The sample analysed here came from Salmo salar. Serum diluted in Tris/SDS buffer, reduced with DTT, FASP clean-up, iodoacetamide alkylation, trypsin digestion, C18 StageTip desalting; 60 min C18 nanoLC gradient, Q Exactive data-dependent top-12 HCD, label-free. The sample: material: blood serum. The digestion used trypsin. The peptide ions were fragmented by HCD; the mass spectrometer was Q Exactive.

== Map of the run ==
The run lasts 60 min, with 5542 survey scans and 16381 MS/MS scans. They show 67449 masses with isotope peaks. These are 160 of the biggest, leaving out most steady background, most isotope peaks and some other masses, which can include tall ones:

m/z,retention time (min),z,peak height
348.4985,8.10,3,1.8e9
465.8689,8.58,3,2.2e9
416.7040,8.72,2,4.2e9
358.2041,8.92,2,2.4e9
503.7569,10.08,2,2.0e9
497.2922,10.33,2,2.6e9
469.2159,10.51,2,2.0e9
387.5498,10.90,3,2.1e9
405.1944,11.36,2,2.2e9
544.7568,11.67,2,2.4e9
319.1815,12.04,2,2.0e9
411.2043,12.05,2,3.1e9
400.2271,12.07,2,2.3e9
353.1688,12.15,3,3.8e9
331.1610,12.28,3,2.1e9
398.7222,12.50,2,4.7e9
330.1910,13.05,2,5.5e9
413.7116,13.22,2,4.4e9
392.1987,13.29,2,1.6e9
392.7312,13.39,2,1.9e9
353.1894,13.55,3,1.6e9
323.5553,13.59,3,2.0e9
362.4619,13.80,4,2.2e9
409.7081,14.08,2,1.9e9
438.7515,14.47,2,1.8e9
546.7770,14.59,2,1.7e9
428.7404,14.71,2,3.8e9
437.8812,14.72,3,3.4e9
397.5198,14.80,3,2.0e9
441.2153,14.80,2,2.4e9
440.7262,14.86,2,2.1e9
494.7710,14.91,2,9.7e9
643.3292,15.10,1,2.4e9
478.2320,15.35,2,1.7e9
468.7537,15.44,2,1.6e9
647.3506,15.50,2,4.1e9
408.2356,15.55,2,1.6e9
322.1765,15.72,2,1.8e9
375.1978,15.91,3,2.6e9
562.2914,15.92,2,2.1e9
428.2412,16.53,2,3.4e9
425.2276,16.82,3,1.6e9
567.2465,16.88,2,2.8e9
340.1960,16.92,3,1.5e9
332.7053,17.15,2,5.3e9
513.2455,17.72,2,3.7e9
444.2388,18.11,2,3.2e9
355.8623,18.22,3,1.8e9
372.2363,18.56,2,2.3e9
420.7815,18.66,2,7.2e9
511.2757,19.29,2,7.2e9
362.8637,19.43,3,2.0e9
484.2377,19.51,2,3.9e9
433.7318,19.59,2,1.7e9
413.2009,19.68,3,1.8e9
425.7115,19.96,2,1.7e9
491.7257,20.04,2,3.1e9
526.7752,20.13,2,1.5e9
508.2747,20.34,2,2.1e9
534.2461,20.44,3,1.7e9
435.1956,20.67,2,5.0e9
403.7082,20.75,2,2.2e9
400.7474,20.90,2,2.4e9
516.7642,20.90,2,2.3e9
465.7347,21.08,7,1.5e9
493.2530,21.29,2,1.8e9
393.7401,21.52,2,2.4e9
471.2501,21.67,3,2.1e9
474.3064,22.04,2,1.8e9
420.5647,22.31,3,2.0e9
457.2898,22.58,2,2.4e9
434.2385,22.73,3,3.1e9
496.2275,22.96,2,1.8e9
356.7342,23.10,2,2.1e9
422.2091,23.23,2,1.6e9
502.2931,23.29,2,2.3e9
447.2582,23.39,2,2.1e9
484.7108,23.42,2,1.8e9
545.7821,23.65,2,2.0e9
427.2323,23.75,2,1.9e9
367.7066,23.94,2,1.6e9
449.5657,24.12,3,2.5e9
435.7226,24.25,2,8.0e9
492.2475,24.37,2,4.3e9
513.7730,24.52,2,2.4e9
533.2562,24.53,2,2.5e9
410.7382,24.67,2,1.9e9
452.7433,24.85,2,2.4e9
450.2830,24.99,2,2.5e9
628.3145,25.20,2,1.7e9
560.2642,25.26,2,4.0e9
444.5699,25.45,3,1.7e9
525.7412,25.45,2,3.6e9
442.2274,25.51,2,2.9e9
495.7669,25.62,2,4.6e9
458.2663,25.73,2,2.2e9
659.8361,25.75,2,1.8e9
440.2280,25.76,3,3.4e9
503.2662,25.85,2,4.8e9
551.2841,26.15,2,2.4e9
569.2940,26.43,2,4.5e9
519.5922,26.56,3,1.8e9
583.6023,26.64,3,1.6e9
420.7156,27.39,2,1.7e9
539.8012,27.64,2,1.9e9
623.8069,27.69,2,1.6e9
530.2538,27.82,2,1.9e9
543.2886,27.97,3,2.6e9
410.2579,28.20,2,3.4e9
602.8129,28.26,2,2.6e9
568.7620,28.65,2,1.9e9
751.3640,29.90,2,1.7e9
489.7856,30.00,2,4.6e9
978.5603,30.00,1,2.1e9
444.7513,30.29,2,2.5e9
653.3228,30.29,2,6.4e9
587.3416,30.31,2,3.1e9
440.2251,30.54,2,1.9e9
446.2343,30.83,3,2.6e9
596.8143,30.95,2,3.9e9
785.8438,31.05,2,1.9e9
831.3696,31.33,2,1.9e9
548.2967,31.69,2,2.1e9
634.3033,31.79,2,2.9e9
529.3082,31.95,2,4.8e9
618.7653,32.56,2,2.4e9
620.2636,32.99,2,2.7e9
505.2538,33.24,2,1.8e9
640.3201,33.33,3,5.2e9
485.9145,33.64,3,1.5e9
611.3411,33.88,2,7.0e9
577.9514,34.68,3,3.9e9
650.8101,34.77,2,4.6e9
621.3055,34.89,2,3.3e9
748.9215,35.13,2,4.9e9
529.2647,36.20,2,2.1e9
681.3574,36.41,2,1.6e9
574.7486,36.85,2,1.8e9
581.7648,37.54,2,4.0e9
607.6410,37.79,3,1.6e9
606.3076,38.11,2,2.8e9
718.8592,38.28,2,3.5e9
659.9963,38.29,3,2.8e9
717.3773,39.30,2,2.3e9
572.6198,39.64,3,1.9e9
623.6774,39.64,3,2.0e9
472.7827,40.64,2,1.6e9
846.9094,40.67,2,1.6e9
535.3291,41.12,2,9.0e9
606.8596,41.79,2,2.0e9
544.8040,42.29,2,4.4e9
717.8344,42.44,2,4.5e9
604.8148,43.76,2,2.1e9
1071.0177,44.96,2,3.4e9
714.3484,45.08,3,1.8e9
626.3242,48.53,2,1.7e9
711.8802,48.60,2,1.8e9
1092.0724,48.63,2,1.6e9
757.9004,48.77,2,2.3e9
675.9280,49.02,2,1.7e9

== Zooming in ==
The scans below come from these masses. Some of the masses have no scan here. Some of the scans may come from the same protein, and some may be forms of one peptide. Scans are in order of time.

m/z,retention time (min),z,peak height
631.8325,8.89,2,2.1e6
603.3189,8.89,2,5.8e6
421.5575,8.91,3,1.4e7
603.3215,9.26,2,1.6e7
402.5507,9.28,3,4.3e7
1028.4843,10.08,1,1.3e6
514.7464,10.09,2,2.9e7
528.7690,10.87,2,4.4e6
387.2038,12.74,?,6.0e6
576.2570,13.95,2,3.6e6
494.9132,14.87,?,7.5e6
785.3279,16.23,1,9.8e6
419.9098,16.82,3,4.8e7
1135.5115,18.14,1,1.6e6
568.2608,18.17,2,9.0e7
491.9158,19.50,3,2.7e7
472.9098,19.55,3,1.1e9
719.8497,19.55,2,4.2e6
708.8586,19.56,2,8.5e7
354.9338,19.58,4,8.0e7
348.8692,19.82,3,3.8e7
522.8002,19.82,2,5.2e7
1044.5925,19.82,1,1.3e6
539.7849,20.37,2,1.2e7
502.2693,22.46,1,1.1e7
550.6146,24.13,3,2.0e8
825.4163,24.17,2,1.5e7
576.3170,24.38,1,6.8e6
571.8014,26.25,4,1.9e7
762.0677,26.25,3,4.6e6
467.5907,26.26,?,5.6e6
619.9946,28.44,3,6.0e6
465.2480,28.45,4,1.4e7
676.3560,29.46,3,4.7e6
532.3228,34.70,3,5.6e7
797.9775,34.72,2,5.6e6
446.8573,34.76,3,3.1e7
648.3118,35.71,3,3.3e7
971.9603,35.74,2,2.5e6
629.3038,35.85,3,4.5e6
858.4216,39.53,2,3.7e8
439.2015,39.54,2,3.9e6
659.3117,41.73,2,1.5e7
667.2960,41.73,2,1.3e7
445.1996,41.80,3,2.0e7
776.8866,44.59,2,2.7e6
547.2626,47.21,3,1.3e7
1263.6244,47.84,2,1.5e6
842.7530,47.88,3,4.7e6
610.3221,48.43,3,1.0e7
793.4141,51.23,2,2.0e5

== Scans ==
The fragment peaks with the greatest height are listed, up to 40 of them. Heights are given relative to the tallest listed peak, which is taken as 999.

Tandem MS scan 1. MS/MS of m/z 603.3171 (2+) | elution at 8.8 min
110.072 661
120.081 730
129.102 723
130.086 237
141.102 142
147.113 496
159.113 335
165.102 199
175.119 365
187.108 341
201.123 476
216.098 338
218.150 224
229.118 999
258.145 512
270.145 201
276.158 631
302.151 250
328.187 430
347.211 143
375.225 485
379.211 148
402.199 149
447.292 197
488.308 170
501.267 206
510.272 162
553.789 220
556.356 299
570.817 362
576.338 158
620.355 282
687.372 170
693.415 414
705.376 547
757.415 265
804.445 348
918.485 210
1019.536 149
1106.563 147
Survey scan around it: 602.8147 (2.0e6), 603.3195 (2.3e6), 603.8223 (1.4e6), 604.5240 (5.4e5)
Peak identities: 147.113 (y1+), 218.150 (y2+), 447.292 (y4+), 576.338 (y5+), 705.376 (y6+), 804.445 (y7+), 918.485 (y8+), 1019.536 (y9+), 510.272 (y9++), 1106.563 (y10+), 553.789 (y10++), 187.108 (b2+), 402.199 (b4+), 501.267 (b5+), 129.102 (y1-H2O+), 130.086 (y1-NH3+), 201.123 (y2-NH3+), 687.372 (y6-H2O+), 270.145 (b3-H2O+), 159.113 (a2+)
Rank 1: VSTNVEETKAK
Confidence in the match: probable
Protein: Apolipoprotein A-I (APOA1, B5XBH3)

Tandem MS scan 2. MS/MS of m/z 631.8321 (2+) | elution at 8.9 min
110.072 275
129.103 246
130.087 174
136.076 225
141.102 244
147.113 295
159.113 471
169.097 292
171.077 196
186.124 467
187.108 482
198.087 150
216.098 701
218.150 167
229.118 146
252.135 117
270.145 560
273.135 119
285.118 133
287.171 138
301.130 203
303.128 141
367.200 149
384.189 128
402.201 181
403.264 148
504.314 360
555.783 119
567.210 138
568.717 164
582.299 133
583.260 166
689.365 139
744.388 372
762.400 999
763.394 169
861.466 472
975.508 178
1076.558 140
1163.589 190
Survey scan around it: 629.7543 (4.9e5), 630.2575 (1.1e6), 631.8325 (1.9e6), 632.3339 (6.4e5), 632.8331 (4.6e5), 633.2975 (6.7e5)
Against scan 1, the neutral mass is about 57.03 Da heavier. Shared peaks include scan 1's b2+, b4+, y1+ and y2+. Shifted by that mass: that scan's y4+ to 504.314, y6+ to 762.400, y7+ to 861.466, y8+ to 975.508, y9+ to 1076.558.
Peak identities: 147.113 (y1+), 218.150 (y2+), 403.264 (y3+), 504.314 (y4+), 762.400 (y6+), 861.466 (y7+), 975.508 (y8+), 1076.558 (y9+), 1163.589 (y10+), 582.299 (y10++), 187.108 (b2+), 402.201 (b4+), 129.103 (y1-H2O+), 130.087 (y1-NH3+), 744.388 (y6-H2O+), 169.097 (b2-H2O+), 270.145 (b3-H2O+), 384.189 (b4-H2O+), 159.113 (a2+), 198.087 (internal-TN-H2O), 216.098 (internal-TN), 229.118 (internal-VE), 285.118 (internal-STN-H2O), 287.171 (internal-TK(cam)), 303.128 (internal-STN)
Rank 1: VSTNVEETK(cam)AK
Confidence in the match: probable
Protein: Apolipoprotein A-I (APOA1, B5XBH3)

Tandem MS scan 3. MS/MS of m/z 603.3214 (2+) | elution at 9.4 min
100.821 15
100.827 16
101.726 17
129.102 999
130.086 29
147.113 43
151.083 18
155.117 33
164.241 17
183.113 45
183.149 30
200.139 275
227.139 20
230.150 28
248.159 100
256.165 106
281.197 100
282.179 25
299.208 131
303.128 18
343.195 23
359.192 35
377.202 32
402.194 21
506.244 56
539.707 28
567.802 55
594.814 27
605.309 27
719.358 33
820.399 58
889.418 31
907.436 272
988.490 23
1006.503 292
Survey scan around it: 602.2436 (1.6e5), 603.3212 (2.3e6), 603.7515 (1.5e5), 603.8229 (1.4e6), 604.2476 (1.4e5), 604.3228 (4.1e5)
Peak identities: 147.113 (y1+), 248.159 (y2+), 377.202 (y3+), 506.244 (y4+), 605.309 (y5+), 719.358 (y6+), 820.399 (y7+), 907.436 (y8+), 1006.503 (y9+), 567.802 (y10++), 200.139 (b2+), 299.208 (b3+), 129.102 (y1-H2O+), 130.086 (y1-NH3+), 230.150 (y2-H2O+), 359.192 (y3-H2O+), 402.194 (y7-NH3++), 889.418 (y8-H2O+), 988.490 (y9-H2O+), 183.113 (b2-NH3+), 281.197 (b3-H2O+), 282.179 (b3-NH3+), 594.814 (precursor-NH3++), 303.128 (internal-STN)
Rank 1: AKVSTNVEETK
Confidence in the match: confident
Protein: Apolipoprotein A-I (APOA1, B5XBH3)

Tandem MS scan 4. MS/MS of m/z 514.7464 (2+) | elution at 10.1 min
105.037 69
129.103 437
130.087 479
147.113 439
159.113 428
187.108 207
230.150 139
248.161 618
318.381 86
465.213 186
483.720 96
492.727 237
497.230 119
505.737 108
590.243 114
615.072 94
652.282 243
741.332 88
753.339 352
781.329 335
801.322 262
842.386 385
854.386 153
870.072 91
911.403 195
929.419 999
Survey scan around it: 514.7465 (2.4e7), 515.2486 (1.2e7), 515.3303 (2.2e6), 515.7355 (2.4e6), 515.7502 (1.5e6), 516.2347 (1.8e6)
Compared with scan 1, the neutral mass is about 177.14 Da lighter. Recurring here: scan 1's b2+ and y1+. Moved by the same mass, divided by the ion's charge: that scan's y8+ to 741.332 (y6+ here), y9+ to 842.386 (y7+ here), y10+ to 929.419 (y8+ here), y10++ to 465.213 (y8++ here).
Peak identities: 147.113 (y1+), 248.161 (y2+), 741.332 (y6+), 842.386 (y7+), 929.419 (y8+), 465.213 (y8++), 187.108 (b2+), 781.329 (b7+), 129.103 (y1-H2O+), 130.087 (y1-NH3+), 230.150 (y2-H2O+), 911.403 (y8-H2O+), 159.113 (a2+), 753.339 (a7+), 505.737 (precursor-H2O++)
Rank 1: VSTNVEETK and a sodium ion in place of a proton (+21.982 Da), position not fixed by the fragments
Confidence in the match: probable
Protein: Apolipoprotein A-I (APOA1, B5XBH3)

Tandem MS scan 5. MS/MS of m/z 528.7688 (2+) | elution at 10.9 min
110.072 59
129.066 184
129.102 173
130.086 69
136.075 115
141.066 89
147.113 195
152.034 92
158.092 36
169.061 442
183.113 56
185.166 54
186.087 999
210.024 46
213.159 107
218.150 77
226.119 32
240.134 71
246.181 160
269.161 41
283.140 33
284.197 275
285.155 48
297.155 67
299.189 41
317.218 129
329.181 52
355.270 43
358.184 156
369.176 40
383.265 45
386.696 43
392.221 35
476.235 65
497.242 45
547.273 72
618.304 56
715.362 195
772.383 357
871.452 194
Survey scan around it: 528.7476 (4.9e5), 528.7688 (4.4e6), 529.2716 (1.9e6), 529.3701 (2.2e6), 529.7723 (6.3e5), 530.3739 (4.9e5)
Peak identities: 147.113 (y1+), 218.150 (y2+), 476.235 (y4+), 547.273 (y5+), 618.304 (y6+), 715.362 (y7+), 358.184 (y7++), 772.383 (y8+), 386.696 (y8++), 871.452 (y9+), 186.087 (b2+), 285.155 (b3+), 129.102 (y1-H2O+), 130.086 (y1-NH3+), 329.181 (y3-H2O+), 169.061 (b2-NH3+), 158.092 (a2+), 226.119 (internal-GPA), 240.134 (internal-PAA), 297.155 (internal-GPAA), 369.176 (internal-PAAE)
Rank 1: GQVGPAAEQ(deam)AK
Confidence in the match: probable
Protein: Apolipoprotein A-I (APOA1, B5XBH3)

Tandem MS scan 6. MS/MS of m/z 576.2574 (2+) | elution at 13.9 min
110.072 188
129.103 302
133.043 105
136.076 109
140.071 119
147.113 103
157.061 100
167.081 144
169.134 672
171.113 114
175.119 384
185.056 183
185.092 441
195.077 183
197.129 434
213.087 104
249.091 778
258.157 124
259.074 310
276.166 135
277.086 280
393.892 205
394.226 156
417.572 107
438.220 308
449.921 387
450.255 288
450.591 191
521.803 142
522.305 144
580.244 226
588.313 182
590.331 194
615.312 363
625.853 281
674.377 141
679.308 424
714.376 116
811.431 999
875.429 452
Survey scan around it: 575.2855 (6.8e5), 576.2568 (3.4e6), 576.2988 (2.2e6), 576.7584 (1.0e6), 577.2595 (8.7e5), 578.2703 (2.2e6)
Peak identities: 175.119 (y1+), 580.244 (y4+), 679.308 (y5+), 875.429 (y7+), 438.220 (y7++), 277.086 (b2+), 258.157 (y2-CH4SO+), 615.312 (y5-CH4SO+), 714.376 (y6-CH4SO+), 811.431 (y7-CH4SO+), 213.087 (b2-CH4SO+), 259.074 (b2-H2O+), 249.091 (a2+)
Rank 1: M(ox)EPVVEEM(ox)R
Confidence in the match: confident
Protein: Apolipoprotein A-I (APOA1, B5XBH3)

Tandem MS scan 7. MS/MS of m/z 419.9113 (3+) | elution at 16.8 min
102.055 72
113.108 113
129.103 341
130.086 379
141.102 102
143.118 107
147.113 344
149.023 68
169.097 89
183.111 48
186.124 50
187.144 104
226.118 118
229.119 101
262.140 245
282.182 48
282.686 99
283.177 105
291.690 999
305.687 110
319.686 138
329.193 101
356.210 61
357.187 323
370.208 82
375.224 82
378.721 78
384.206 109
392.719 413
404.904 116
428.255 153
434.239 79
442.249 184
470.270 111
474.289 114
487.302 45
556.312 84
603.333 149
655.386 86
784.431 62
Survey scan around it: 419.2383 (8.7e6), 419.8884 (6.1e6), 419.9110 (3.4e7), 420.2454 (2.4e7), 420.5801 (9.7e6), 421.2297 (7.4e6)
Peak identities: 147.113 (y1+), 262.140 (y2+), 375.224 (y3+), 474.289 (y4+), 603.333 (y5+), 357.187 (b3+), 470.270 (b4+), 655.386 (b5+), 784.431 (b6+), 392.719 (b6++), 442.249 (b7++), 556.312 (b9++), 129.103 (y1-H2O+), 130.086 (y1-NH3+), 319.686 (b5-NH3++), 384.206 (b6-NH3++), 329.193 (a3+), 229.119 (internal-EV), 102.055 (Imm-E)
Rank 1: RAELK(cam)EVLDK
Confidence in the match: probable
Protein: Apolipoprotein A-I (APOA1, B5XBH3)

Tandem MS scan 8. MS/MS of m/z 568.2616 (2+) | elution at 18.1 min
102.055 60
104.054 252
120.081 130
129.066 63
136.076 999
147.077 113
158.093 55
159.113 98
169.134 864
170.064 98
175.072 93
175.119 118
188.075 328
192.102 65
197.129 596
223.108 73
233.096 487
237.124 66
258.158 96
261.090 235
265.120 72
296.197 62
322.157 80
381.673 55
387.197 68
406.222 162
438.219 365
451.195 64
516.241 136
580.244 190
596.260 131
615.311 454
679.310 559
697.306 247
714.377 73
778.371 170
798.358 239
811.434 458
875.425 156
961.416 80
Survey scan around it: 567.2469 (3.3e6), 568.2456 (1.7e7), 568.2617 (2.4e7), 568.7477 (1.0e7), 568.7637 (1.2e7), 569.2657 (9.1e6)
Compared with scan 6, this peptide measures about 15.99 Da lighter. Recurring here: that scan's y1+, y4+, y5+, y7+ and y7++. Shifted by that mass: that scan's b2+ to 261.090.
Peak identities: 175.119 (y1+), 322.157 (y2+), 451.195 (y3+), 580.244 (y4+), 679.310 (y5+), 778.371 (y6+), 875.425 (y7+), 438.219 (y7++), 261.090 (b2+), 961.416 (b8+), 158.093 (y1-NH3+), 258.158 (y2-CH4SO+), 387.197 (y3-CH4SO+), 516.241 (y4-CH4SO+), 615.311 (y5-CH4SO+), 714.377 (y6-CH4SO+), 811.434 (y7-CH4SO+), 406.222 (y7-CH4SO++), 233.096 (a2+), 296.197 (internal-PVV), 102.055 (Imm-E), 104.054 (Imm-M)
Rank 1: MEPVVEEM(ox)R
Confidence in the match: confident
Protein: Apolipoprotein A-I (APOA1, B5XBH3)

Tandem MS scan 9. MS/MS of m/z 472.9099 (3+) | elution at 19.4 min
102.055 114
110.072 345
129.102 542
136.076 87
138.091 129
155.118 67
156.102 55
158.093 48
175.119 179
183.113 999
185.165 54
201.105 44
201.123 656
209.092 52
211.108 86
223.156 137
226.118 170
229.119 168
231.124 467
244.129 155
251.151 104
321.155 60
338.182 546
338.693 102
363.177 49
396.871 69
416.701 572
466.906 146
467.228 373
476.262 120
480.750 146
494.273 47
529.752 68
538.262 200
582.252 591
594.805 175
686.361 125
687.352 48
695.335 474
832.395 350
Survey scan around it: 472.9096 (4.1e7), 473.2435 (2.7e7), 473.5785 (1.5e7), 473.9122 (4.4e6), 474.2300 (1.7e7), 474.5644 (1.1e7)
Peak identities: 175.119 (y1+), 338.182 (y2+), 467.228 (y3+), 582.252 (y4+), 695.335 (y5+), 832.395 (y6+), 416.701 (y6++), 480.750 (y7++), 538.262 (y8++), 594.805 (y9++), 396.871 (y9+++), 229.119 (b2+), 158.093 (y1-NH3+), 321.155 (y2-NH3+), 529.752 (y8-NH3++), 211.108 (b2-H2O+), 102.055 (a1+), 201.123 (a2+), 466.906 (precursor-H2O+++), 223.156 (internal-HI-CO), 244.129 (internal-DK), 251.151 (internal-HI), 494.273 (internal-LDKH), 110.072 (Imm-H), 136.076 (Imm-Y)
Rank 1: EVLDKHIDEYR
Confidence in the match: confident
Protein: Apolipoprotein A-I (APOA1, B5XBH3)

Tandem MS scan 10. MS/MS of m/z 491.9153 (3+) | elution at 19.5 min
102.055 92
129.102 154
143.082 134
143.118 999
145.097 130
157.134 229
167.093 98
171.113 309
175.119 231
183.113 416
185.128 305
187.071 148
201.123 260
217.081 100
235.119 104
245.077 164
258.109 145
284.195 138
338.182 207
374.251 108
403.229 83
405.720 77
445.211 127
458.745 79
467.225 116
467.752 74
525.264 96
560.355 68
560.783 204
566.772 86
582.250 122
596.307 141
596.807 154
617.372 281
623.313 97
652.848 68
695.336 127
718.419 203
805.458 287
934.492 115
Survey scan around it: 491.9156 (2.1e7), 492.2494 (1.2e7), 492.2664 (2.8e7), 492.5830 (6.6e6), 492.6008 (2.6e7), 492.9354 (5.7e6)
Against scan 9, this peptide measures about 57.02 Da heavier. The peaks in common include scan 9's y1+, y2+, y3+, y4+ and y5+. Shifted by that mass, divided by the ion's charge: that scan's y6++ to 445.211, y8++ to 566.772, y9++ to 623.313.
Peak identities: 175.119 (y1+), 338.182 (y2+), 467.225 (y3+), 582.250 (y4+), 695.336 (y5+), 445.211 (y6++), 566.772 (y8++), 623.313 (y9++), 102.055 (a1+), 201.123 (a2+)
Rank 1: EVLDKH(cam)IDEYR
Confidence in the match: likely
Runners-up: EVLDK(cam)HIDEYR, unlikely
Protein: Apolipoprotein A-I (APOA1, B5XBH3), if the peptide is right

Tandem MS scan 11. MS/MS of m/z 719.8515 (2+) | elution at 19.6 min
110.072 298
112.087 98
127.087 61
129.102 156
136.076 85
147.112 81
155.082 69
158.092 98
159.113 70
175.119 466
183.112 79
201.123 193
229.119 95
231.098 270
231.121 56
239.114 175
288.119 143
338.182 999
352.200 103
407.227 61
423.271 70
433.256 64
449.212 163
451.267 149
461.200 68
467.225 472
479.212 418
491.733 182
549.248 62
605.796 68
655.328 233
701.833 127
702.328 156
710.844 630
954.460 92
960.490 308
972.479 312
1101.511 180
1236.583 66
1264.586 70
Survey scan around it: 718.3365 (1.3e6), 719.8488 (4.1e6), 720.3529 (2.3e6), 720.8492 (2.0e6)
Compared with scan 9, this peptide measures about 21.98 Da heavier. The peaks in common include scan 9's b2+, y1+, y2+ and y3+. Moved by the same mass, divided by the ion's charge: that scan's y8++ to 549.248, y9++ to 605.796.
Peak identities: 175.119 (y1+), 338.182 (y2+), 467.225 (y3+), 960.490 (y7+), 549.248 (y8++), 605.796 (y9++), 655.328 (y10++), 229.119 (b2+), 479.212 (b4+), 972.479 (b8+), 1101.511 (b9+), 1264.586 (b10+), 158.092 (y1-NH3+), 449.212 (y3-H2O+), 461.200 (b4-H2O+), 954.460 (b8-H2O+), 201.123 (a2+), 1236.583 (a10+), 710.844 (precursor-H2O++), 110.072 (Imm-H), 112.087 (Imm-R-NH3), 136.076 (Imm-Y)
Rank 1: EVLDKHIDEYR with a sodium ion in place of a proton (+21.982 Da) (unlocalised)
Confidence in the match: probable
Protein: Apolipoprotein A-I (APOA1, B5XBH3)

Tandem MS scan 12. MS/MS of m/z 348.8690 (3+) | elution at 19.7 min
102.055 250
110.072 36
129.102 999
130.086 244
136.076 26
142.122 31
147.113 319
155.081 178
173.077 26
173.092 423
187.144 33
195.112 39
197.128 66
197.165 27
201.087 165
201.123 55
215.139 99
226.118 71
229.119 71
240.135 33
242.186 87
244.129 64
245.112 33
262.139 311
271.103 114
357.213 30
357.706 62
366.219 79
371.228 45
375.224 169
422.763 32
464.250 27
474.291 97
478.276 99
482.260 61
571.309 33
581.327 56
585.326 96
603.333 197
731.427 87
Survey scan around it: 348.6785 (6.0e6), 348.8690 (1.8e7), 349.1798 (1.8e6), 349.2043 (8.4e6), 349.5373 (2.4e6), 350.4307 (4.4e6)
Compared with scan 7, the neutral mass is about 213.13 Da lighter. Shared peaks include that scan's y1+, y2+, y3+, y4+ and y5+. Moved by the same mass: that scan's b6+ to 571.309 (b5+ here).
Peak identities: 147.113 (y1+), 262.139 (y2+), 375.224 (y3+), 474.291 (y4+), 603.333 (y5+), 731.427 (y6+), 366.219 (y6++), 422.763 (y7++), 201.087 (b2+), 571.309 (b5+), 129.102 (y1-H2O+), 130.086 (y1-NH3+), 244.129 (y2-H2O+), 245.112 (y2-NH3+), 357.213 (y3-H2O+), 585.326 (y5-H2O+), 357.706 (y6-NH3++), 478.276 (y8-H2O++), 173.092 (a2+), 201.123 (internal-EV-CO), 229.119 (internal-EV), 242.186 (internal-LK), 371.228 (internal-ELK), 102.055 (Imm-E)
Rank 1: AELKEVLDK
Confidence in the match: confident
Protein: Apolipoprotein A-I (APOA1, B5XBH3)

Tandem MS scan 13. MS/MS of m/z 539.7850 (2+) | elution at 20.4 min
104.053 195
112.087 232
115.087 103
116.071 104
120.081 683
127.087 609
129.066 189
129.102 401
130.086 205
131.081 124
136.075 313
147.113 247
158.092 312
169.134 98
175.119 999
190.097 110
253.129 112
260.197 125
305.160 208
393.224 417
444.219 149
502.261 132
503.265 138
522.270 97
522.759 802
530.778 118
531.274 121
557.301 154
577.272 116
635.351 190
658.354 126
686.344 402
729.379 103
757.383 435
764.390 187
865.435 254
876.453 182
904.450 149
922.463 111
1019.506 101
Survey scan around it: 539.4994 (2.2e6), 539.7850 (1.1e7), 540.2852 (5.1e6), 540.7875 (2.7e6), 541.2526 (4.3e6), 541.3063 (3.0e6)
Peak identities: 175.119 (y1+), 393.224 (y3+), 522.270 (y4+), 635.351 (y5+), 922.463 (y7+), 444.219 (b3+), 557.301 (b4+), 686.344 (b5+), 757.383 (b6+), 904.450 (b7+), 158.092 (y1-NH3+), 305.160 (y2-NH3+), 658.354 (a5+), 876.453 (a7+), 530.778 (precursor-H2O++), 531.274 (precursor-NH3++), 112.087 (Imm-R-NH3), 120.081 (Imm-F)
Rank 1: RTE(cam)LEAFR
Confidence in the match: possible
Runners-up: (cam)-RTELEAFR, unlikely
Protein: Apolipoprotein A-I (APOA1, B5XBH3), if the peptide is right

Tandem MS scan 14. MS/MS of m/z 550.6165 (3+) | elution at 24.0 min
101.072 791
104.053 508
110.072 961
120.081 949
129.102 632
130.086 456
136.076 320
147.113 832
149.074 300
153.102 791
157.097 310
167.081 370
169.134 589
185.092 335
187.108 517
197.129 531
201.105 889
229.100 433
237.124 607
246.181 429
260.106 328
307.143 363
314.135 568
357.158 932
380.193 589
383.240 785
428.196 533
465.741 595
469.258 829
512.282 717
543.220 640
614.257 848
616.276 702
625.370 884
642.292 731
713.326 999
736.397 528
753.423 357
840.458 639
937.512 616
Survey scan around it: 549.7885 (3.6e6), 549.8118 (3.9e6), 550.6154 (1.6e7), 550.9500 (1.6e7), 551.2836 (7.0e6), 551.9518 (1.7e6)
Peak identities: 147.113 (y1+), 246.181 (y2+), 383.240 (y3+), 512.282 (y4+), 625.370 (y5+), 753.423 (y6+), 840.458 (y7+), 937.512 (y8+), 469.258 (y8++), 197.129 (b2+), 642.292 (b6+), 713.326 (b7+), 129.102 (y1-H2O+), 130.086 (y1-NH3+), 736.397 (y6-NH3+), 169.134 (a2+), 157.097 (internal-PS-CO), 167.081 (internal-PS-H2O), 185.092 (internal-PS), 201.105 (internal-PM-CO), 229.100 (internal-PM), 260.106 (internal-MQ), 357.158 (internal-PMQ), 380.193 (internal-LEH), 428.196 (internal-PMQA), 543.220 (internal-PMQAD), 614.257 (internal-PMQADA), 101.072 (Imm-Q), 104.053 (Imm-M), 110.072 (Imm-H)
Rank 1: VPMQADAPSQLEHVK
Confidence in the match: confident
Protein: Apolipoprotein A-I (APOA1, B5XBH3)

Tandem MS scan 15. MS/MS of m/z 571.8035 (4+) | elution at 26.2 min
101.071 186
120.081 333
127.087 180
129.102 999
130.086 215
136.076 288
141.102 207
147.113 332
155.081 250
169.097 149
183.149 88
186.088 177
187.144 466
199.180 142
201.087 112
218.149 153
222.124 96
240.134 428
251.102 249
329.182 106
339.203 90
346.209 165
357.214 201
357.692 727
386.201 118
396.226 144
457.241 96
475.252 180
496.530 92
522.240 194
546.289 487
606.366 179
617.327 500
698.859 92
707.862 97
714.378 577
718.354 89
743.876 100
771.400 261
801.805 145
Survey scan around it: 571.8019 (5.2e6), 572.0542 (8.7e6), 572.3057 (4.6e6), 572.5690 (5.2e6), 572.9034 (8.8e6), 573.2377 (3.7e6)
Peak identities: 147.113 (y1+), 218.149 (y2+), 346.209 (y3+), 475.252 (y4+), 546.289 (y5+), 617.327 (y6+), 714.378 (y7+), 357.692 (y7++), 771.400 (y8+), 386.201 (y8++), 357.214 (b3+), 129.102 (y1-H2O+), 130.086 (y1-NH3+), 329.182 (y3-NH3+), 457.241 (y4-H2O+), 240.134 (b2-H2O+), 339.203 (b3-H2O+), 396.226 (b4-H2O+), 606.366 (b6-H2O+), 698.859 (b13-H2O++), 127.087 (internal-GP-CO), 141.102 (internal-PA-CO), 155.081 (internal-GP), 169.097 (internal-PA), 186.088 (internal-GQ), 201.087 (internal-AE), 101.071 (Imm-Q), 120.081 (Imm-F)
Rank 1: EKVGPLTNDFKGQVGPAAEQAK
Confidence in the match: probable
Protein: Apolipoprotein A-I (APOA1, B5XBH3)

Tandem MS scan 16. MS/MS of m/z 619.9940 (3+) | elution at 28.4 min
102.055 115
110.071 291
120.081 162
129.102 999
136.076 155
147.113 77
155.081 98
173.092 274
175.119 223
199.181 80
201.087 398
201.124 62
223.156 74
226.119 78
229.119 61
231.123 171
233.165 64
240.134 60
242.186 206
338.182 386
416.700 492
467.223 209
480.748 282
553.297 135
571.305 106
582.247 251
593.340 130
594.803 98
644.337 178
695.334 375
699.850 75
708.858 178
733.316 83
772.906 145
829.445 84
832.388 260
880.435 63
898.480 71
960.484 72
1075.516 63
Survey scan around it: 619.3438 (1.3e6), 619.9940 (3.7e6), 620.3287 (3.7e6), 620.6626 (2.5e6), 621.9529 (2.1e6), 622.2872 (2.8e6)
Relative to scan 9, this peptide measures about 441.25 Da heavier. The peaks in common include scan 9's y2+, y3+, y4+, y5+, y6+, y6++, y7++ and y9++.
Peak identities: 175.119 (y1+), 338.182 (y2+), 467.223 (y3+), 582.247 (y4+), 695.334 (y5+), 832.388 (y6+), 416.700 (y6++), 960.484 (y7+), 480.748 (y7++), 1075.516 (y8+), 594.803 (y9++), 644.337 (y10++), 708.858 (y11++), 772.906 (y12++), 829.445 (y13++), 201.087 (b2+), 571.305 (b5+), 898.480 (b8+), 699.850 (y11-H2O++), 553.297 (b5-H2O+), 173.092 (a2+), 201.124 (internal-EV-CO), 229.119 (internal-EV), 242.186 (internal-LK), 102.055 (Imm-E), 110.071 (Imm-H), 136.076 (Imm-Y)
Rank 1: AELKEVLDKHIDEYR
Confidence in the match: confident
Protein: Apolipoprotein A-I (APOA1, B5XBH3)

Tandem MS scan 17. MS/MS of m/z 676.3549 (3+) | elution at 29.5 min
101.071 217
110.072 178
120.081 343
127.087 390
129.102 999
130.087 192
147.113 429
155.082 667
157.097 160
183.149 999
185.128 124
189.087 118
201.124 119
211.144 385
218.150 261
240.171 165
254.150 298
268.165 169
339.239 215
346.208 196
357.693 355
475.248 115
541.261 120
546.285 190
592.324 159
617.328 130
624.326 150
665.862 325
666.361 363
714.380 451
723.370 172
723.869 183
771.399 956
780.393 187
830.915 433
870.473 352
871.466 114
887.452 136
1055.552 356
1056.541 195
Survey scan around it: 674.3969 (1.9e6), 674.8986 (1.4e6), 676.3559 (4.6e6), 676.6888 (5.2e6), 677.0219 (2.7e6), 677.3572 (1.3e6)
Relative to scan 15, the neutral mass is about 257.14 Da lighter. The peaks in common include scan 15's y2+, y3+, y4+, y5+, y6+, y7+, y7++ and y8+.
Peak identities: 147.113 (y1+), 218.150 (y2+), 346.208 (y3+), 475.248 (y4+), 546.285 (y5+), 617.328 (y6+), 714.380 (y7+), 357.693 (y7++), 771.399 (y8+), 870.473 (y9+), 1055.552 (y11+), 592.324 (y12++), 665.862 (y13++), 723.370 (y14++), 780.393 (y15++), 830.915 (y16++), 887.452 (y17++), 624.326 (y18+++), 157.097 (b2+), 254.150 (b3+), 130.087 (y1-NH3+), 201.124 (y2-NH3+), 129.102 (a2+), 127.087 (internal-GP-CO), 155.082 (internal-GP), 183.149 (internal-PL-CO), 211.144 (internal-PL), 268.165 (internal-GPL), 541.261 (internal-PLTND), 101.071 (Imm-Q), 120.081 (Imm-F), 666.361 (y13++ isotope), 723.869 (y14++ isotope)
Rank 1: VGPLTNDFKGQVGPAAEQAK
Confidence in the match: confident
Protein: Apolipoprotein A-I (APOA1, B5XBH3)

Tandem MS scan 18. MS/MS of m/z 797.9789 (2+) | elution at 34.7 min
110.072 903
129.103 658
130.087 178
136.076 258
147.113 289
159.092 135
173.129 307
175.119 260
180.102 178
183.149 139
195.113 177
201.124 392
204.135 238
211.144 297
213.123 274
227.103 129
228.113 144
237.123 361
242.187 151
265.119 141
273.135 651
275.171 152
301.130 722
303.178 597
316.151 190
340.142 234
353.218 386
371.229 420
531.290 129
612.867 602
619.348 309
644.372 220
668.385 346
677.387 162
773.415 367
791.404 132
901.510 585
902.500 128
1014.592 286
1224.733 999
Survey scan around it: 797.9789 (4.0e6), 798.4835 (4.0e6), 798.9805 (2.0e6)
Peak identities: 175.119 (y1+), 303.178 (y2+), 531.290 (y4+), 644.372 (y5+), 773.415 (y6+), 901.510 (y7+), 1014.592 (y8+), 1224.733 (y10+), 612.867 (y10++), 677.387 (y11++), 242.187 (b2+), 371.229 (b3+), 668.385 (y11-H2O++), 353.218 (b3-H2O+), 183.149 (internal-PL-CO), 211.144 (internal-PL), 227.103 (internal-EP)
Rank 1: KLEPLIKEIVEQR
Confidence in the match: confident
Protein: Apolipoprotein A-I (APOA1, B5XBH3)

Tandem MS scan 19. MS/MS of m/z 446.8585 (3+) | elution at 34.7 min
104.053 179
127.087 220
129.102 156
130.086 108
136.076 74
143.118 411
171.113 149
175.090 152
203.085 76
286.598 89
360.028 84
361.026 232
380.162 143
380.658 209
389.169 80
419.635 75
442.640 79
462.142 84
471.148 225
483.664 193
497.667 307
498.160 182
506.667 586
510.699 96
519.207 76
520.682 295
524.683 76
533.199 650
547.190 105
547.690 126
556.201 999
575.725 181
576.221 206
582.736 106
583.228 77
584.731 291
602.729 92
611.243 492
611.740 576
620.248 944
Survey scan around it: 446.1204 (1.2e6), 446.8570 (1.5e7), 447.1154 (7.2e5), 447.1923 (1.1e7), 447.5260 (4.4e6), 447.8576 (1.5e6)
Peak identities: -
Rank 1: no peptide assigned

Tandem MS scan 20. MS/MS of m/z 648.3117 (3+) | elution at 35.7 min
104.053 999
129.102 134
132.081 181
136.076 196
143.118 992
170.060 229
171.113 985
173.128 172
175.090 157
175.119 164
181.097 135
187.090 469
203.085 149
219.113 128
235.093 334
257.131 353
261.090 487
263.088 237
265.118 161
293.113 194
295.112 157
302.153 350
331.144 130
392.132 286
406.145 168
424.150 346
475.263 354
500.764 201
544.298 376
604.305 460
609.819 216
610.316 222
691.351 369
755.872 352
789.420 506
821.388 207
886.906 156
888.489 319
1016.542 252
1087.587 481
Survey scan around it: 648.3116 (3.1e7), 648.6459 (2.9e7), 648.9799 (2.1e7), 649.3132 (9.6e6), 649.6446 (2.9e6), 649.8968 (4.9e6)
Peak identities: 175.119 (y1+), 475.263 (y4+), 604.305 (y5+), 789.420 (y6+), 888.489 (y7+), 1016.542 (y8+), 1087.587 (y9+), 544.298 (y9++), 609.819 (y10++), 691.351 (y11++), 755.872 (y12++), 821.388 (y13++), 886.906 (y14++), 171.113 (b2+), 302.153 (b3+), 143.118 (a2+), 175.090 (internal-AM-CO), 203.085 (internal-AM), 235.093 (internal-MM-CO), 261.090 (internal-ME), 263.088 (internal-MM), 265.118 (internal-EY-CO), 293.113 (internal-EY), 295.112 (internal-YM), 331.144 (internal-MAQ), 392.132 (internal-MME), 104.053 (Imm-M), 136.076 (Imm-Y), 610.316 (y10++ isotope)
Rank 1: VAMMEYMAQVK(cam)ETAQR
Confidence in the match: probable
Protein: Apolipoprotein A-I (APOA1, B5XBH3)

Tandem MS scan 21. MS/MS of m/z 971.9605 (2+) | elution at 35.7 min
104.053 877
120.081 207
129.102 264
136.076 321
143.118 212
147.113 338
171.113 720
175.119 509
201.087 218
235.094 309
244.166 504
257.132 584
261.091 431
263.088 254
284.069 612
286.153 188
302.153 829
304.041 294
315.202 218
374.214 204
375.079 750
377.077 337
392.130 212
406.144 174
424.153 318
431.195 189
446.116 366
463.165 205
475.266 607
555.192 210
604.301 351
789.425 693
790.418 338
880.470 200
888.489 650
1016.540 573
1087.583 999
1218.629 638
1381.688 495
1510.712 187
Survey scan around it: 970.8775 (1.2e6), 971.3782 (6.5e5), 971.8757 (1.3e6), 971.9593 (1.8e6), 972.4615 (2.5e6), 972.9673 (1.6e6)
Same neutral mass as scan 20, in a different charge state and at about the same time. Shared peaks include scan 20's b3+, y1+, y4+, y5+, y6+, y7+, y8+ and y9+.
Peak identities: 175.119 (y1+), 374.214 (y3+), 475.266 (y4+), 604.301 (y5+), 789.425 (y6+), 888.489 (y7+), 1016.540 (y8+), 1087.583 (y9+), 1218.629 (y10+), 1381.688 (y11+), 1510.712 (y12+), 171.113 (b2+), 302.153 (b3+), 286.153 (y2-NH3+), 143.118 (a2+), 235.094 (internal-MM-CO), 261.091 (internal-ME), 263.088 (internal-MM), 392.130 (internal-MME), 406.144 (internal-MEY-H2O), 424.153 (internal-MEY), 463.165 (internal-AMME), 555.192 (internal-MMEY), 104.053 (Imm-M), 136.076 (Imm-Y)
Rank 1: VAMMEYMAQVK(cam)ETAQR
Confidence in the match: likely
Protein: Apolipoprotein A-I (APOA1, B5XBH3), if the peptide is right

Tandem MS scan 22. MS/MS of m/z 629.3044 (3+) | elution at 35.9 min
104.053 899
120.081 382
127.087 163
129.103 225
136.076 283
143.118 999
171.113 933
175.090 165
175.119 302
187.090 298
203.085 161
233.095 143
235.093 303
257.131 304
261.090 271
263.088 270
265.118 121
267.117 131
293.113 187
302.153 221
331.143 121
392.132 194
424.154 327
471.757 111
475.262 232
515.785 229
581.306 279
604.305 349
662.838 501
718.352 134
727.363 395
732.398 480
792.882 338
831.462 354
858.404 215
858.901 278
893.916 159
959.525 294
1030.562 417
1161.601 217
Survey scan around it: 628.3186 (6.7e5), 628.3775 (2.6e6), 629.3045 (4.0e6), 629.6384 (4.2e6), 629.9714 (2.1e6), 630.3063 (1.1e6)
Against scan 20, the neutral mass is about 57.02 Da lighter. The peaks in common include scan 20's b2+, b3+, y1+, y4+ and y5+. Shifted by that mass, divided by the ion's charge: scan 20's y6+ to 732.398, y7+ to 831.462, y8+ to 959.525, y9+ to 1030.562, y9++ to 515.785.
Peak identities: 175.119 (y1+), 475.262 (y4+), 604.305 (y5+), 732.398 (y6+), 831.462 (y7+), 959.525 (y8+), 1030.562 (y9+), 515.785 (y9++), 1161.601 (y10+), 581.306 (y10++), 662.838 (y11++), 727.363 (y12++), 792.882 (y13++), 858.404 (y14++), 893.916 (y15++), 171.113 (b2+), 302.153 (b3+), 471.757 (y8-NH3++), 718.352 (y12-H2O++), 143.118 (a2+), 175.090 (internal-AM-CO), 203.085 (internal-AM), 233.095 (internal-ME-CO), 235.093 (internal-MM-CO), 261.090 (internal-ME), 263.088 (internal-MM), 265.118 (internal-EY-CO), 293.113 (internal-EY), 331.143 (internal-MAQ), 392.132 (internal-MME), 424.154 (internal-MEY), 104.053 (Imm-M), 136.076 (Imm-Y), 858.901 (y14++ isotope)
Rank 1: VAMMEYMAQVKETAQR
Confidence in the match: confident
Protein: Apolipoprotein A-I (APOA1, B5XBH3)

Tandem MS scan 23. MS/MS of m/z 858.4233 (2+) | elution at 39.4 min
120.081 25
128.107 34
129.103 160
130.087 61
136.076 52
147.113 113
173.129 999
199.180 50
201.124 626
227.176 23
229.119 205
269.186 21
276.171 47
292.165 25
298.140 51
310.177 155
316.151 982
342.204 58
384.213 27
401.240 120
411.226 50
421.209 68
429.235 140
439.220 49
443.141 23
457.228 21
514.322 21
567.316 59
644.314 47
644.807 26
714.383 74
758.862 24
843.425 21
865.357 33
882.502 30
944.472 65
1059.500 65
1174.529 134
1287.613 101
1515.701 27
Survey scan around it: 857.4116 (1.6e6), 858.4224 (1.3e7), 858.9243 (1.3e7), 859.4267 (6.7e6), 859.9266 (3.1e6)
Peak identities: 147.113 (y1+), 310.177 (y2+), 439.220 (y3+), 567.316 (y4+), 714.383 (y5+), 843.425 (y6+), 944.472 (y7+), 1059.500 (y8+), 1174.529 (y9+), 1287.613 (y10+), 644.314 (y10++), 201.124 (b2+), 316.151 (b3+), 429.235 (b4+), 129.103 (y1-H2O+), 130.087 (y1-NH3+), 292.165 (y2-H2O+), 421.209 (y3-H2O+), 298.140 (b3-H2O+), 411.226 (b4-H2O+), 173.129 (a2+), 401.240 (a4+), 199.180 (internal-LL-CO), 227.176 (internal-LL), 229.119 (internal-ID), 276.171 (internal-FK), 342.204 (internal-IDL), 457.228 (internal-DLLD), 120.081 (Imm-F), 136.076 (Imm-Y)
Rank 1: SIDLLDDTEFKEYK
Confidence in the match: confident
Protein: Apolipoprotein A-I (APOA1, B5XBH3)

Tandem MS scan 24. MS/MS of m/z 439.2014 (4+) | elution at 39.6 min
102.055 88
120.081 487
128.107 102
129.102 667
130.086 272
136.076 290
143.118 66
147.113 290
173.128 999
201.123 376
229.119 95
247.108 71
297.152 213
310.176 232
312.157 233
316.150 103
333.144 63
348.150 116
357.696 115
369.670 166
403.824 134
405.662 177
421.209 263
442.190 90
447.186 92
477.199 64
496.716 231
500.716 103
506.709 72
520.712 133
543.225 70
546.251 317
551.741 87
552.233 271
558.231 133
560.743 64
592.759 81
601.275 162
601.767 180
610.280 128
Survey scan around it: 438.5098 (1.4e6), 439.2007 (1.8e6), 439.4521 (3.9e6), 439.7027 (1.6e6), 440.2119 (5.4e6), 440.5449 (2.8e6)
Peak identities: 147.113 (y1+), 310.176 (y2+), 357.696 (y5++), 201.123 (b2+), 316.150 (b3+), 129.102 (y1-H2O+), 130.086 (y1-NH3+), 421.209 (y3-H2O+), 173.128 (a2+), 229.119 (internal-ID), 102.055 (Imm-E), 120.081 (Imm-F), 136.076 (Imm-Y)
Rank 1: SIDLLDDTEFKEYK plus a calcium ion in place of two protons (+37.947 Da), site not determined
Confidence in the match: possible
Protein: Apolipoprotein A-I (APOA1, B5XBH3), if the peptide is right

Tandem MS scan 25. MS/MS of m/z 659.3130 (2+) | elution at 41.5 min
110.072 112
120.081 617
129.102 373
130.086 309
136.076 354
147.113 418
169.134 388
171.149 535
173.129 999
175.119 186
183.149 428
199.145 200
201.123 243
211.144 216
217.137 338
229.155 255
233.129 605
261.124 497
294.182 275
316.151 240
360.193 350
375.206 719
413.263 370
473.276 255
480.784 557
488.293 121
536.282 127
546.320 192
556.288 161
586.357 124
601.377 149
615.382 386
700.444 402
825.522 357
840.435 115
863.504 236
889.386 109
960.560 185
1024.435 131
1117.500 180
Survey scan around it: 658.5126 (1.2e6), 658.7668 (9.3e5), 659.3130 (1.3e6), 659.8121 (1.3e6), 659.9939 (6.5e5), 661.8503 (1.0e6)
Against scan 23, the neutral mass is about 398.22 Da lighter. Recurring here: scan 23's b2+, b3+ and y1+. Shifted by that mass: that scan's y10+ to 889.386 (y7+ here).
Peak identities: 147.113 (y1+), 294.182 (y2+), 889.386 (y7+), 1117.500 (y9+), 201.123 (b2+), 316.151 (b3+), 1024.435 (b9+), 129.102 (y1-H2O+), 130.086 (y1-NH3+), 173.129 (a2+), 120.081 (Imm-F)
Rank 1: SIDLLDDTEFK with a sodium ion in place of a proton (+21.982 Da) (unlocalised)
Confidence in the match: probable
Protein: Apolipoprotein A-I (APOA1, B5XBH3)

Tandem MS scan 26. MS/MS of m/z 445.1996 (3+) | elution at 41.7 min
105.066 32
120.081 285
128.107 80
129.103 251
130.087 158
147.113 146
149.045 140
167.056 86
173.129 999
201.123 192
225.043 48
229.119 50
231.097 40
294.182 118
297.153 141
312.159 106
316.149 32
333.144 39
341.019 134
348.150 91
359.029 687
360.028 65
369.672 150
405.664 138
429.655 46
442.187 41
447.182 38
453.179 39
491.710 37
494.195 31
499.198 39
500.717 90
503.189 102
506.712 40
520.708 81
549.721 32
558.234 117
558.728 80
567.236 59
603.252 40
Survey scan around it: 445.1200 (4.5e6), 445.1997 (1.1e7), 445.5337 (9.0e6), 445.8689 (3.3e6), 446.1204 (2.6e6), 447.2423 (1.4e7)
Relative to scan 25, this peptide measures about 15.97 Da heavier. Recurring here: that scan's b2+, b3+, y1+ and y2+.
Peak identities: 147.113 (y1+), 294.182 (y2+), 453.179 (y7++), 567.236 (y9++), 201.123 (b2+), 316.149 (b3+), 129.103 (y1-H2O+), 130.087 (y1-NH3+), 500.717 (y8-H2O++), 558.234 (y9-H2O++), 558.728 (y9-NH3++), 173.129 (a2+), 229.119 (internal-ID), 231.097 (internal-TE), 120.081 (Imm-F)
Rank 1: SIDLLDDTEFK plus a calcium ion in place of two protons (+37.947 Da), site not determined
Confidence in the match: probable
Protein: Apolipoprotein A-I (APOA1, B5XBH3)

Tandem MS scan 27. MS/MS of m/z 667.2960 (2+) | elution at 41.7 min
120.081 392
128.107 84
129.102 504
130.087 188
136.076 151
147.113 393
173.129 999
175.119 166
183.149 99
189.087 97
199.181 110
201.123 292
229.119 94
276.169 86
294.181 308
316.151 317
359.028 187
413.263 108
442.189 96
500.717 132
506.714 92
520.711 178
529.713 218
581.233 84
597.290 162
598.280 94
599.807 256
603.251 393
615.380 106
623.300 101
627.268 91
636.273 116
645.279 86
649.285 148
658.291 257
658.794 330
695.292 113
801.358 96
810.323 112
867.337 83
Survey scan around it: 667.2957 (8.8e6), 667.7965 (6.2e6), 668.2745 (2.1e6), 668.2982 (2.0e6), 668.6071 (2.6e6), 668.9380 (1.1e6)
The same neutral mass as scan 26, at another charge and at about the same time. Recurring here: scan 26's b2+, b3+, y1+ and y2+.
Peak identities: 147.113 (y1+), 294.181 (y2+), 201.123 (b2+), 316.151 (b3+), 695.292 (b6+), 810.323 (b7+), 129.102 (y1-H2O+), 130.087 (y1-NH3+), 276.169 (y2-H2O+), 500.717 (y8-H2O++), 173.129 (a2+), 658.291 (precursor-H2O++), 229.119 (internal-ID), 120.081 (Imm-F), 658.794 (precursor-H2O++ isotope)
Rank 1: SIDLLDDTEFK and a calcium ion in place of two protons (+37.947 Da), position not fixed by the fragments
Confidence in the match: probable
Protein: Apolipoprotein A-I (APOA1, B5XBH3)

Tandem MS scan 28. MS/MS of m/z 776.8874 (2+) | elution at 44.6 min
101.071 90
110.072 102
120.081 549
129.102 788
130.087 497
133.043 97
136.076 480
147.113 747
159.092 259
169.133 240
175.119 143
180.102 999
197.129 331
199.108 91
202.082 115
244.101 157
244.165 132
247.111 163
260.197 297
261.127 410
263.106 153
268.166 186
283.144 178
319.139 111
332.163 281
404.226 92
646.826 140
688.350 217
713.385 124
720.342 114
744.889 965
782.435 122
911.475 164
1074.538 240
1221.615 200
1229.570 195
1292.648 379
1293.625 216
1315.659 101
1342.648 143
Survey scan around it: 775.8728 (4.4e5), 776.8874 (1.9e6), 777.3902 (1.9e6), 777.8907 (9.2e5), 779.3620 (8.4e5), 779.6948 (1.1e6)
Peak identities: 147.113 (y1+), 260.197 (y2+), 911.475 (y8+), 1074.538 (y9+), 1221.615 (y10+), 1292.648 (y11+), 646.826 (y11++), 720.342 (y12++), 261.127 (b2+), 332.163 (b3+), 129.102 (y1-H2O+), 130.087 (y1-NH3+), 688.350 (y12-CH4SO++), 197.129 (b2-CH4SO+), 268.166 (b3-CH4SO+), 744.889 (precursor-CH4SO++), 101.071 (Imm-Q), 120.081 (Imm-F), 136.076 (Imm-Y)
Rank 1: LM(ox)AFYETISQAIK with a sodium ion in place of a proton (+21.982 Da) (unlocalised)
Confidence in the match: probable
Protein: Apolipoprotein A-I (APOA1, B5XBH3)

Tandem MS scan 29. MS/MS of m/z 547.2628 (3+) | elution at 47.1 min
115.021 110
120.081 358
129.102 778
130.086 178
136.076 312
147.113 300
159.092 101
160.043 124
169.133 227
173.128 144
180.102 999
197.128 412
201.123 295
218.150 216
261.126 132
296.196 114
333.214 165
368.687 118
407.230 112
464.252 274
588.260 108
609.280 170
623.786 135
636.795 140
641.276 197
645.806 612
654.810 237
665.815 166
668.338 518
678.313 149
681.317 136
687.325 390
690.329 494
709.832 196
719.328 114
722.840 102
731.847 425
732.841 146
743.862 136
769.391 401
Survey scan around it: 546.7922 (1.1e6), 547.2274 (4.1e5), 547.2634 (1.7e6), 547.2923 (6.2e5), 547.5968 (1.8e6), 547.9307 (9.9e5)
Peak identities: -
Rank 1: no confident match

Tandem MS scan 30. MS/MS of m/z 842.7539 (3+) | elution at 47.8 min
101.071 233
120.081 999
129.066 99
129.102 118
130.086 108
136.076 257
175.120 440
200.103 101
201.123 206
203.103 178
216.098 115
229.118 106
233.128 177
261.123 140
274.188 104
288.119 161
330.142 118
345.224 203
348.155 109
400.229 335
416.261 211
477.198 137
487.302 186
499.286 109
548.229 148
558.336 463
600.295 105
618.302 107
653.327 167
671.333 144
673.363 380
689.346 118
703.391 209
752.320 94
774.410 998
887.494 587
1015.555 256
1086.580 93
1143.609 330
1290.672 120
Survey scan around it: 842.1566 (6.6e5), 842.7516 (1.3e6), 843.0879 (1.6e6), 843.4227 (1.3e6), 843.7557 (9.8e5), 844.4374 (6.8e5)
Peak identities: 175.120 (y1+), 274.188 (y2+), 345.224 (y3+), 416.261 (y4+), 487.302 (y5+), 558.336 (y6+), 673.363 (y7+), 774.410 (y8+), 887.494 (y9+), 1015.555 (y10+), 1086.580 (y11+), 1143.609 (y12+), 1290.672 (y13+), 203.103 (b2+), 689.346 (b7+), 600.295 (b6-H2O+), 671.333 (b7-H2O+), 129.066 (internal-GA), 200.103 (internal-AQ), 201.123 (internal-SL), 216.098 (internal-SQ), 233.128 (internal-PY-CO), 261.123 (internal-PY), 288.119 (internal-SEA), 330.142 (internal-PYS-H2O), 348.155 (internal-PYS), 477.198 (internal-PYSE), 101.071 (Imm-Q), 120.081 (Imm-F), 136.076 (Imm-Y)
Rank 1: TTSQSLAPYSEAFGAQLTDAAAAVR
Confidence in the match: confident
Protein: Apolipoprotein A-I (APOA1, B5XBH3)

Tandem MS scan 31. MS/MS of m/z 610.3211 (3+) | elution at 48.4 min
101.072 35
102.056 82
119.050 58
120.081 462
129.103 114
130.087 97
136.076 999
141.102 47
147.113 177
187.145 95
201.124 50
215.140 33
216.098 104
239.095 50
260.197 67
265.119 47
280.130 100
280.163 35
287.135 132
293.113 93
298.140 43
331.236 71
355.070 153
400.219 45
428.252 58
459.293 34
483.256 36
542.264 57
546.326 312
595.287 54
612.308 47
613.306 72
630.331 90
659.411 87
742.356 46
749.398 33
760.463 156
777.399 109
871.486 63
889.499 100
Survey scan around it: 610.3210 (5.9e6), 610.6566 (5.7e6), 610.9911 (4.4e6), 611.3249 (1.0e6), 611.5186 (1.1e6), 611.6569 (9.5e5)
Peak identities: 147.113 (y1+), 260.197 (y2+), 331.236 (y3+), 459.293 (y4+), 546.326 (y5+), 659.411 (y6+), 760.463 (y7+), 889.499 (y8+), 428.252 (b3+), 630.331 (b5+), 777.399 (b6+), 129.103 (y1-H2O+), 130.087 (y1-NH3+), 871.486 (y8-H2O+), 298.140 (b2-NH3+), 542.264 (b4-NH3+), 613.306 (b5-NH3+), 187.145 (internal-TI-CO), 201.124 (internal-IS), 215.140 (internal-TI), 216.098 (internal-SQ), 265.119 (internal-YE-CO), 287.135 (internal-SQA), 293.113 (internal-YE), 400.219 (internal-ISQA), 101.072 (Imm-Q), 102.056 (Imm-E), 120.081 (Imm-F), 136.076 (Imm-Y)
Rank 1: (cam)-EKLMAFYETISQAIK
Confidence in the match: possible
Runners-up: EK(cam)LMAFYETISQAIK, unlikely
Protein: Apolipoprotein A-I (APOA1, B5XBH3), if the peptide is right

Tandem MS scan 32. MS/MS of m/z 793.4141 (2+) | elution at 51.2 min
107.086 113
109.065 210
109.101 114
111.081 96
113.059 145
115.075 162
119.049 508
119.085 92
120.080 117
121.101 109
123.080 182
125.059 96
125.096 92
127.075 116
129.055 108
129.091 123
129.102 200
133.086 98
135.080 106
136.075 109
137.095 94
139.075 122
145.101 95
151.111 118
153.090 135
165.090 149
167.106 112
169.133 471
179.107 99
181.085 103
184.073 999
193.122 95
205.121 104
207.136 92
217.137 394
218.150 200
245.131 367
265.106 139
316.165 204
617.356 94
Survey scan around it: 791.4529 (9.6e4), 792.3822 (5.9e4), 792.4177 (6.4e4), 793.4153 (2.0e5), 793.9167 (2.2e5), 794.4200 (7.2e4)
Peak identities: 218.150 (y2+), 617.356 (y6+), 245.131 (b2+), 316.165 (b3+), 217.137 (a2+), 120.080 (Imm-F), 136.075 (Imm-Y)
Rank 1: LMAFYETISQAIKA
Confidence in the match: probable
Protein: Apolipoprotein A-I (APOA1, B5XBH3)

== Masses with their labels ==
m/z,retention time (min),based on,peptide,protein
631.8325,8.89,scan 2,VSTNVEETK(cam)AK,APOA1
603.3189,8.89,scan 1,VSTNVEETKAK,APOA1
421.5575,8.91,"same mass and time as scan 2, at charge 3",VSTNVEETK(cam)AK,APOA1
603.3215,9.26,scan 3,AKVSTNVEETK,APOA1
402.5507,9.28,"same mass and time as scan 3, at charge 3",AKVSTNVEETK,APOA1
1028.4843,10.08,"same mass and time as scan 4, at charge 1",VSTNVEETK with a sodium ion in place of a proton (+21.982 Da); the site is not settled,APOA1
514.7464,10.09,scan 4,"VSTNVEETK, carrying a sodium ion in place of a proton (+21.982 Da) at an undetermined site",APOA1
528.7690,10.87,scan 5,GQVGPAAEQ(deam)AK,APOA1
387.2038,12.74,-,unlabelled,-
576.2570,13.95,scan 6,M(ox)EPVVEEM(ox)R,APOA1
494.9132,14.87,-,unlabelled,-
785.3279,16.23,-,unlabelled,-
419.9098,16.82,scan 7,RAELK(cam)EVLDK,APOA1
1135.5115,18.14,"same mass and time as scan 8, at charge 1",MEPVVEEM(ox)R,APOA1
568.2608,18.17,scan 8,MEPVVEEM(ox)R,APOA1
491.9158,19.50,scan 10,EVLDKH(cam)IDEYR (uncertain),"APOA1, if the peptide is right"
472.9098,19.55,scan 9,EVLDKHIDEYR,APOA1
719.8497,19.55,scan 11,EVLDKHIDEYR with a sodium ion in place of a proton (+21.982 Da) (unlocalised),APOA1
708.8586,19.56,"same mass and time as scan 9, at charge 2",EVLDKHIDEYR,APOA1
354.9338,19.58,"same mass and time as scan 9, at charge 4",EVLDKHIDEYR,APOA1
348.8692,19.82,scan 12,AELKEVLDK,APOA1
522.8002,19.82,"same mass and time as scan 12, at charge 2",AELKEVLDK,APOA1
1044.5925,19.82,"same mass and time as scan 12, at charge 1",AELKEVLDK,APOA1
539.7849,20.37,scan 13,RTE(cam)LEAFR (only a guess),"APOA1, if the peptide is right"
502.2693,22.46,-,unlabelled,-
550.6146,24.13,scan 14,VPMQADAPSQLEHVK,APOA1
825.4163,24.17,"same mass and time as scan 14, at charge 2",VPMQADAPSQLEHVK,APOA1
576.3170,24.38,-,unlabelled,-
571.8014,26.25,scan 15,EKVGPLTNDFKGQVGPAAEQAK,APOA1
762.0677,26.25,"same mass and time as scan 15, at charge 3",EKVGPLTNDFKGQVGPAAEQAK,APOA1
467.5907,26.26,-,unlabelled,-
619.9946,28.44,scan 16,AELKEVLDKHIDEYR,APOA1
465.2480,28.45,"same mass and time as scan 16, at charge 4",AELKEVLDKHIDEYR,APOA1
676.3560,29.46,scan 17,VGPLTNDFKGQVGPAAEQAK,APOA1
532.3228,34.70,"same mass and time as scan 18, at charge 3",KLEPLIKEIVEQR,APOA1
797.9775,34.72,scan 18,KLEPLIKEIVEQR,APOA1
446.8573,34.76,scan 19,unlabelled,-
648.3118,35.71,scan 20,VAMMEYMAQVK(cam)ETAQR,APOA1
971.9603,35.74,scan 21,VAMMEYMAQVK(cam)ETAQR (uncertain),"APOA1, if the peptide is right"
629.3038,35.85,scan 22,VAMMEYMAQVKETAQR,APOA1
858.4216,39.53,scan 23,SIDLLDDTEFKEYK,APOA1
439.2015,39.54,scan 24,SIDLLDDTEFKEYK + a calcium ion in place of two protons (+37.947 Da) (site open) (only a guess),"APOA1, if the peptide is right"
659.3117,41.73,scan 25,"SIDLLDDTEFK plus a sodium ion in place of a proton (+21.982 Da), site not determined",APOA1
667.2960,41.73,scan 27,"SIDLLDDTEFK plus a calcium ion in place of two protons (+37.947 Da), site not determined",APOA1
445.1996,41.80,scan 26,SIDLLDDTEFK + a calcium ion in place of two protons (+37.947 Da) (site open),APOA1
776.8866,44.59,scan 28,"LM(ox)AFYETISQAIK and a sodium ion in place of a proton (+21.982 Da), position not fixed by the fragments",APOA1
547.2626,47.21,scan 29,unlabelled,-
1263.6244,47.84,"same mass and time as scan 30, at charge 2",TTSQSLAPYSEAFGAQLTDAAAAVR,APOA1
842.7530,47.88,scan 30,TTSQSLAPYSEAFGAQLTDAAAAVR,APOA1
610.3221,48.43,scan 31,(cam)-EKLMAFYETISQAIK (only a guess),"APOA1, if the peptide is right"
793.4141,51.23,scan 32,LMAFYETISQAIKA,APOA1

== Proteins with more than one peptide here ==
- Scans 1, 2, 3, 4, 5, 6, 7, 8, 9, 11, 12, 14, 15, 16, 17, 18, 20, 22, 23, 25, 26, 27, 28, 30 and 32: 19 peptides of Apolipoprotein A-I (APOA1, B5XBH3). These scans cover residues 19-63, 79-103, 121-136, 138-150, 161-182, 225-246 and 249-262 of its 262 residues. Scans 10, 13, 21, 24 and 31 may belong here too.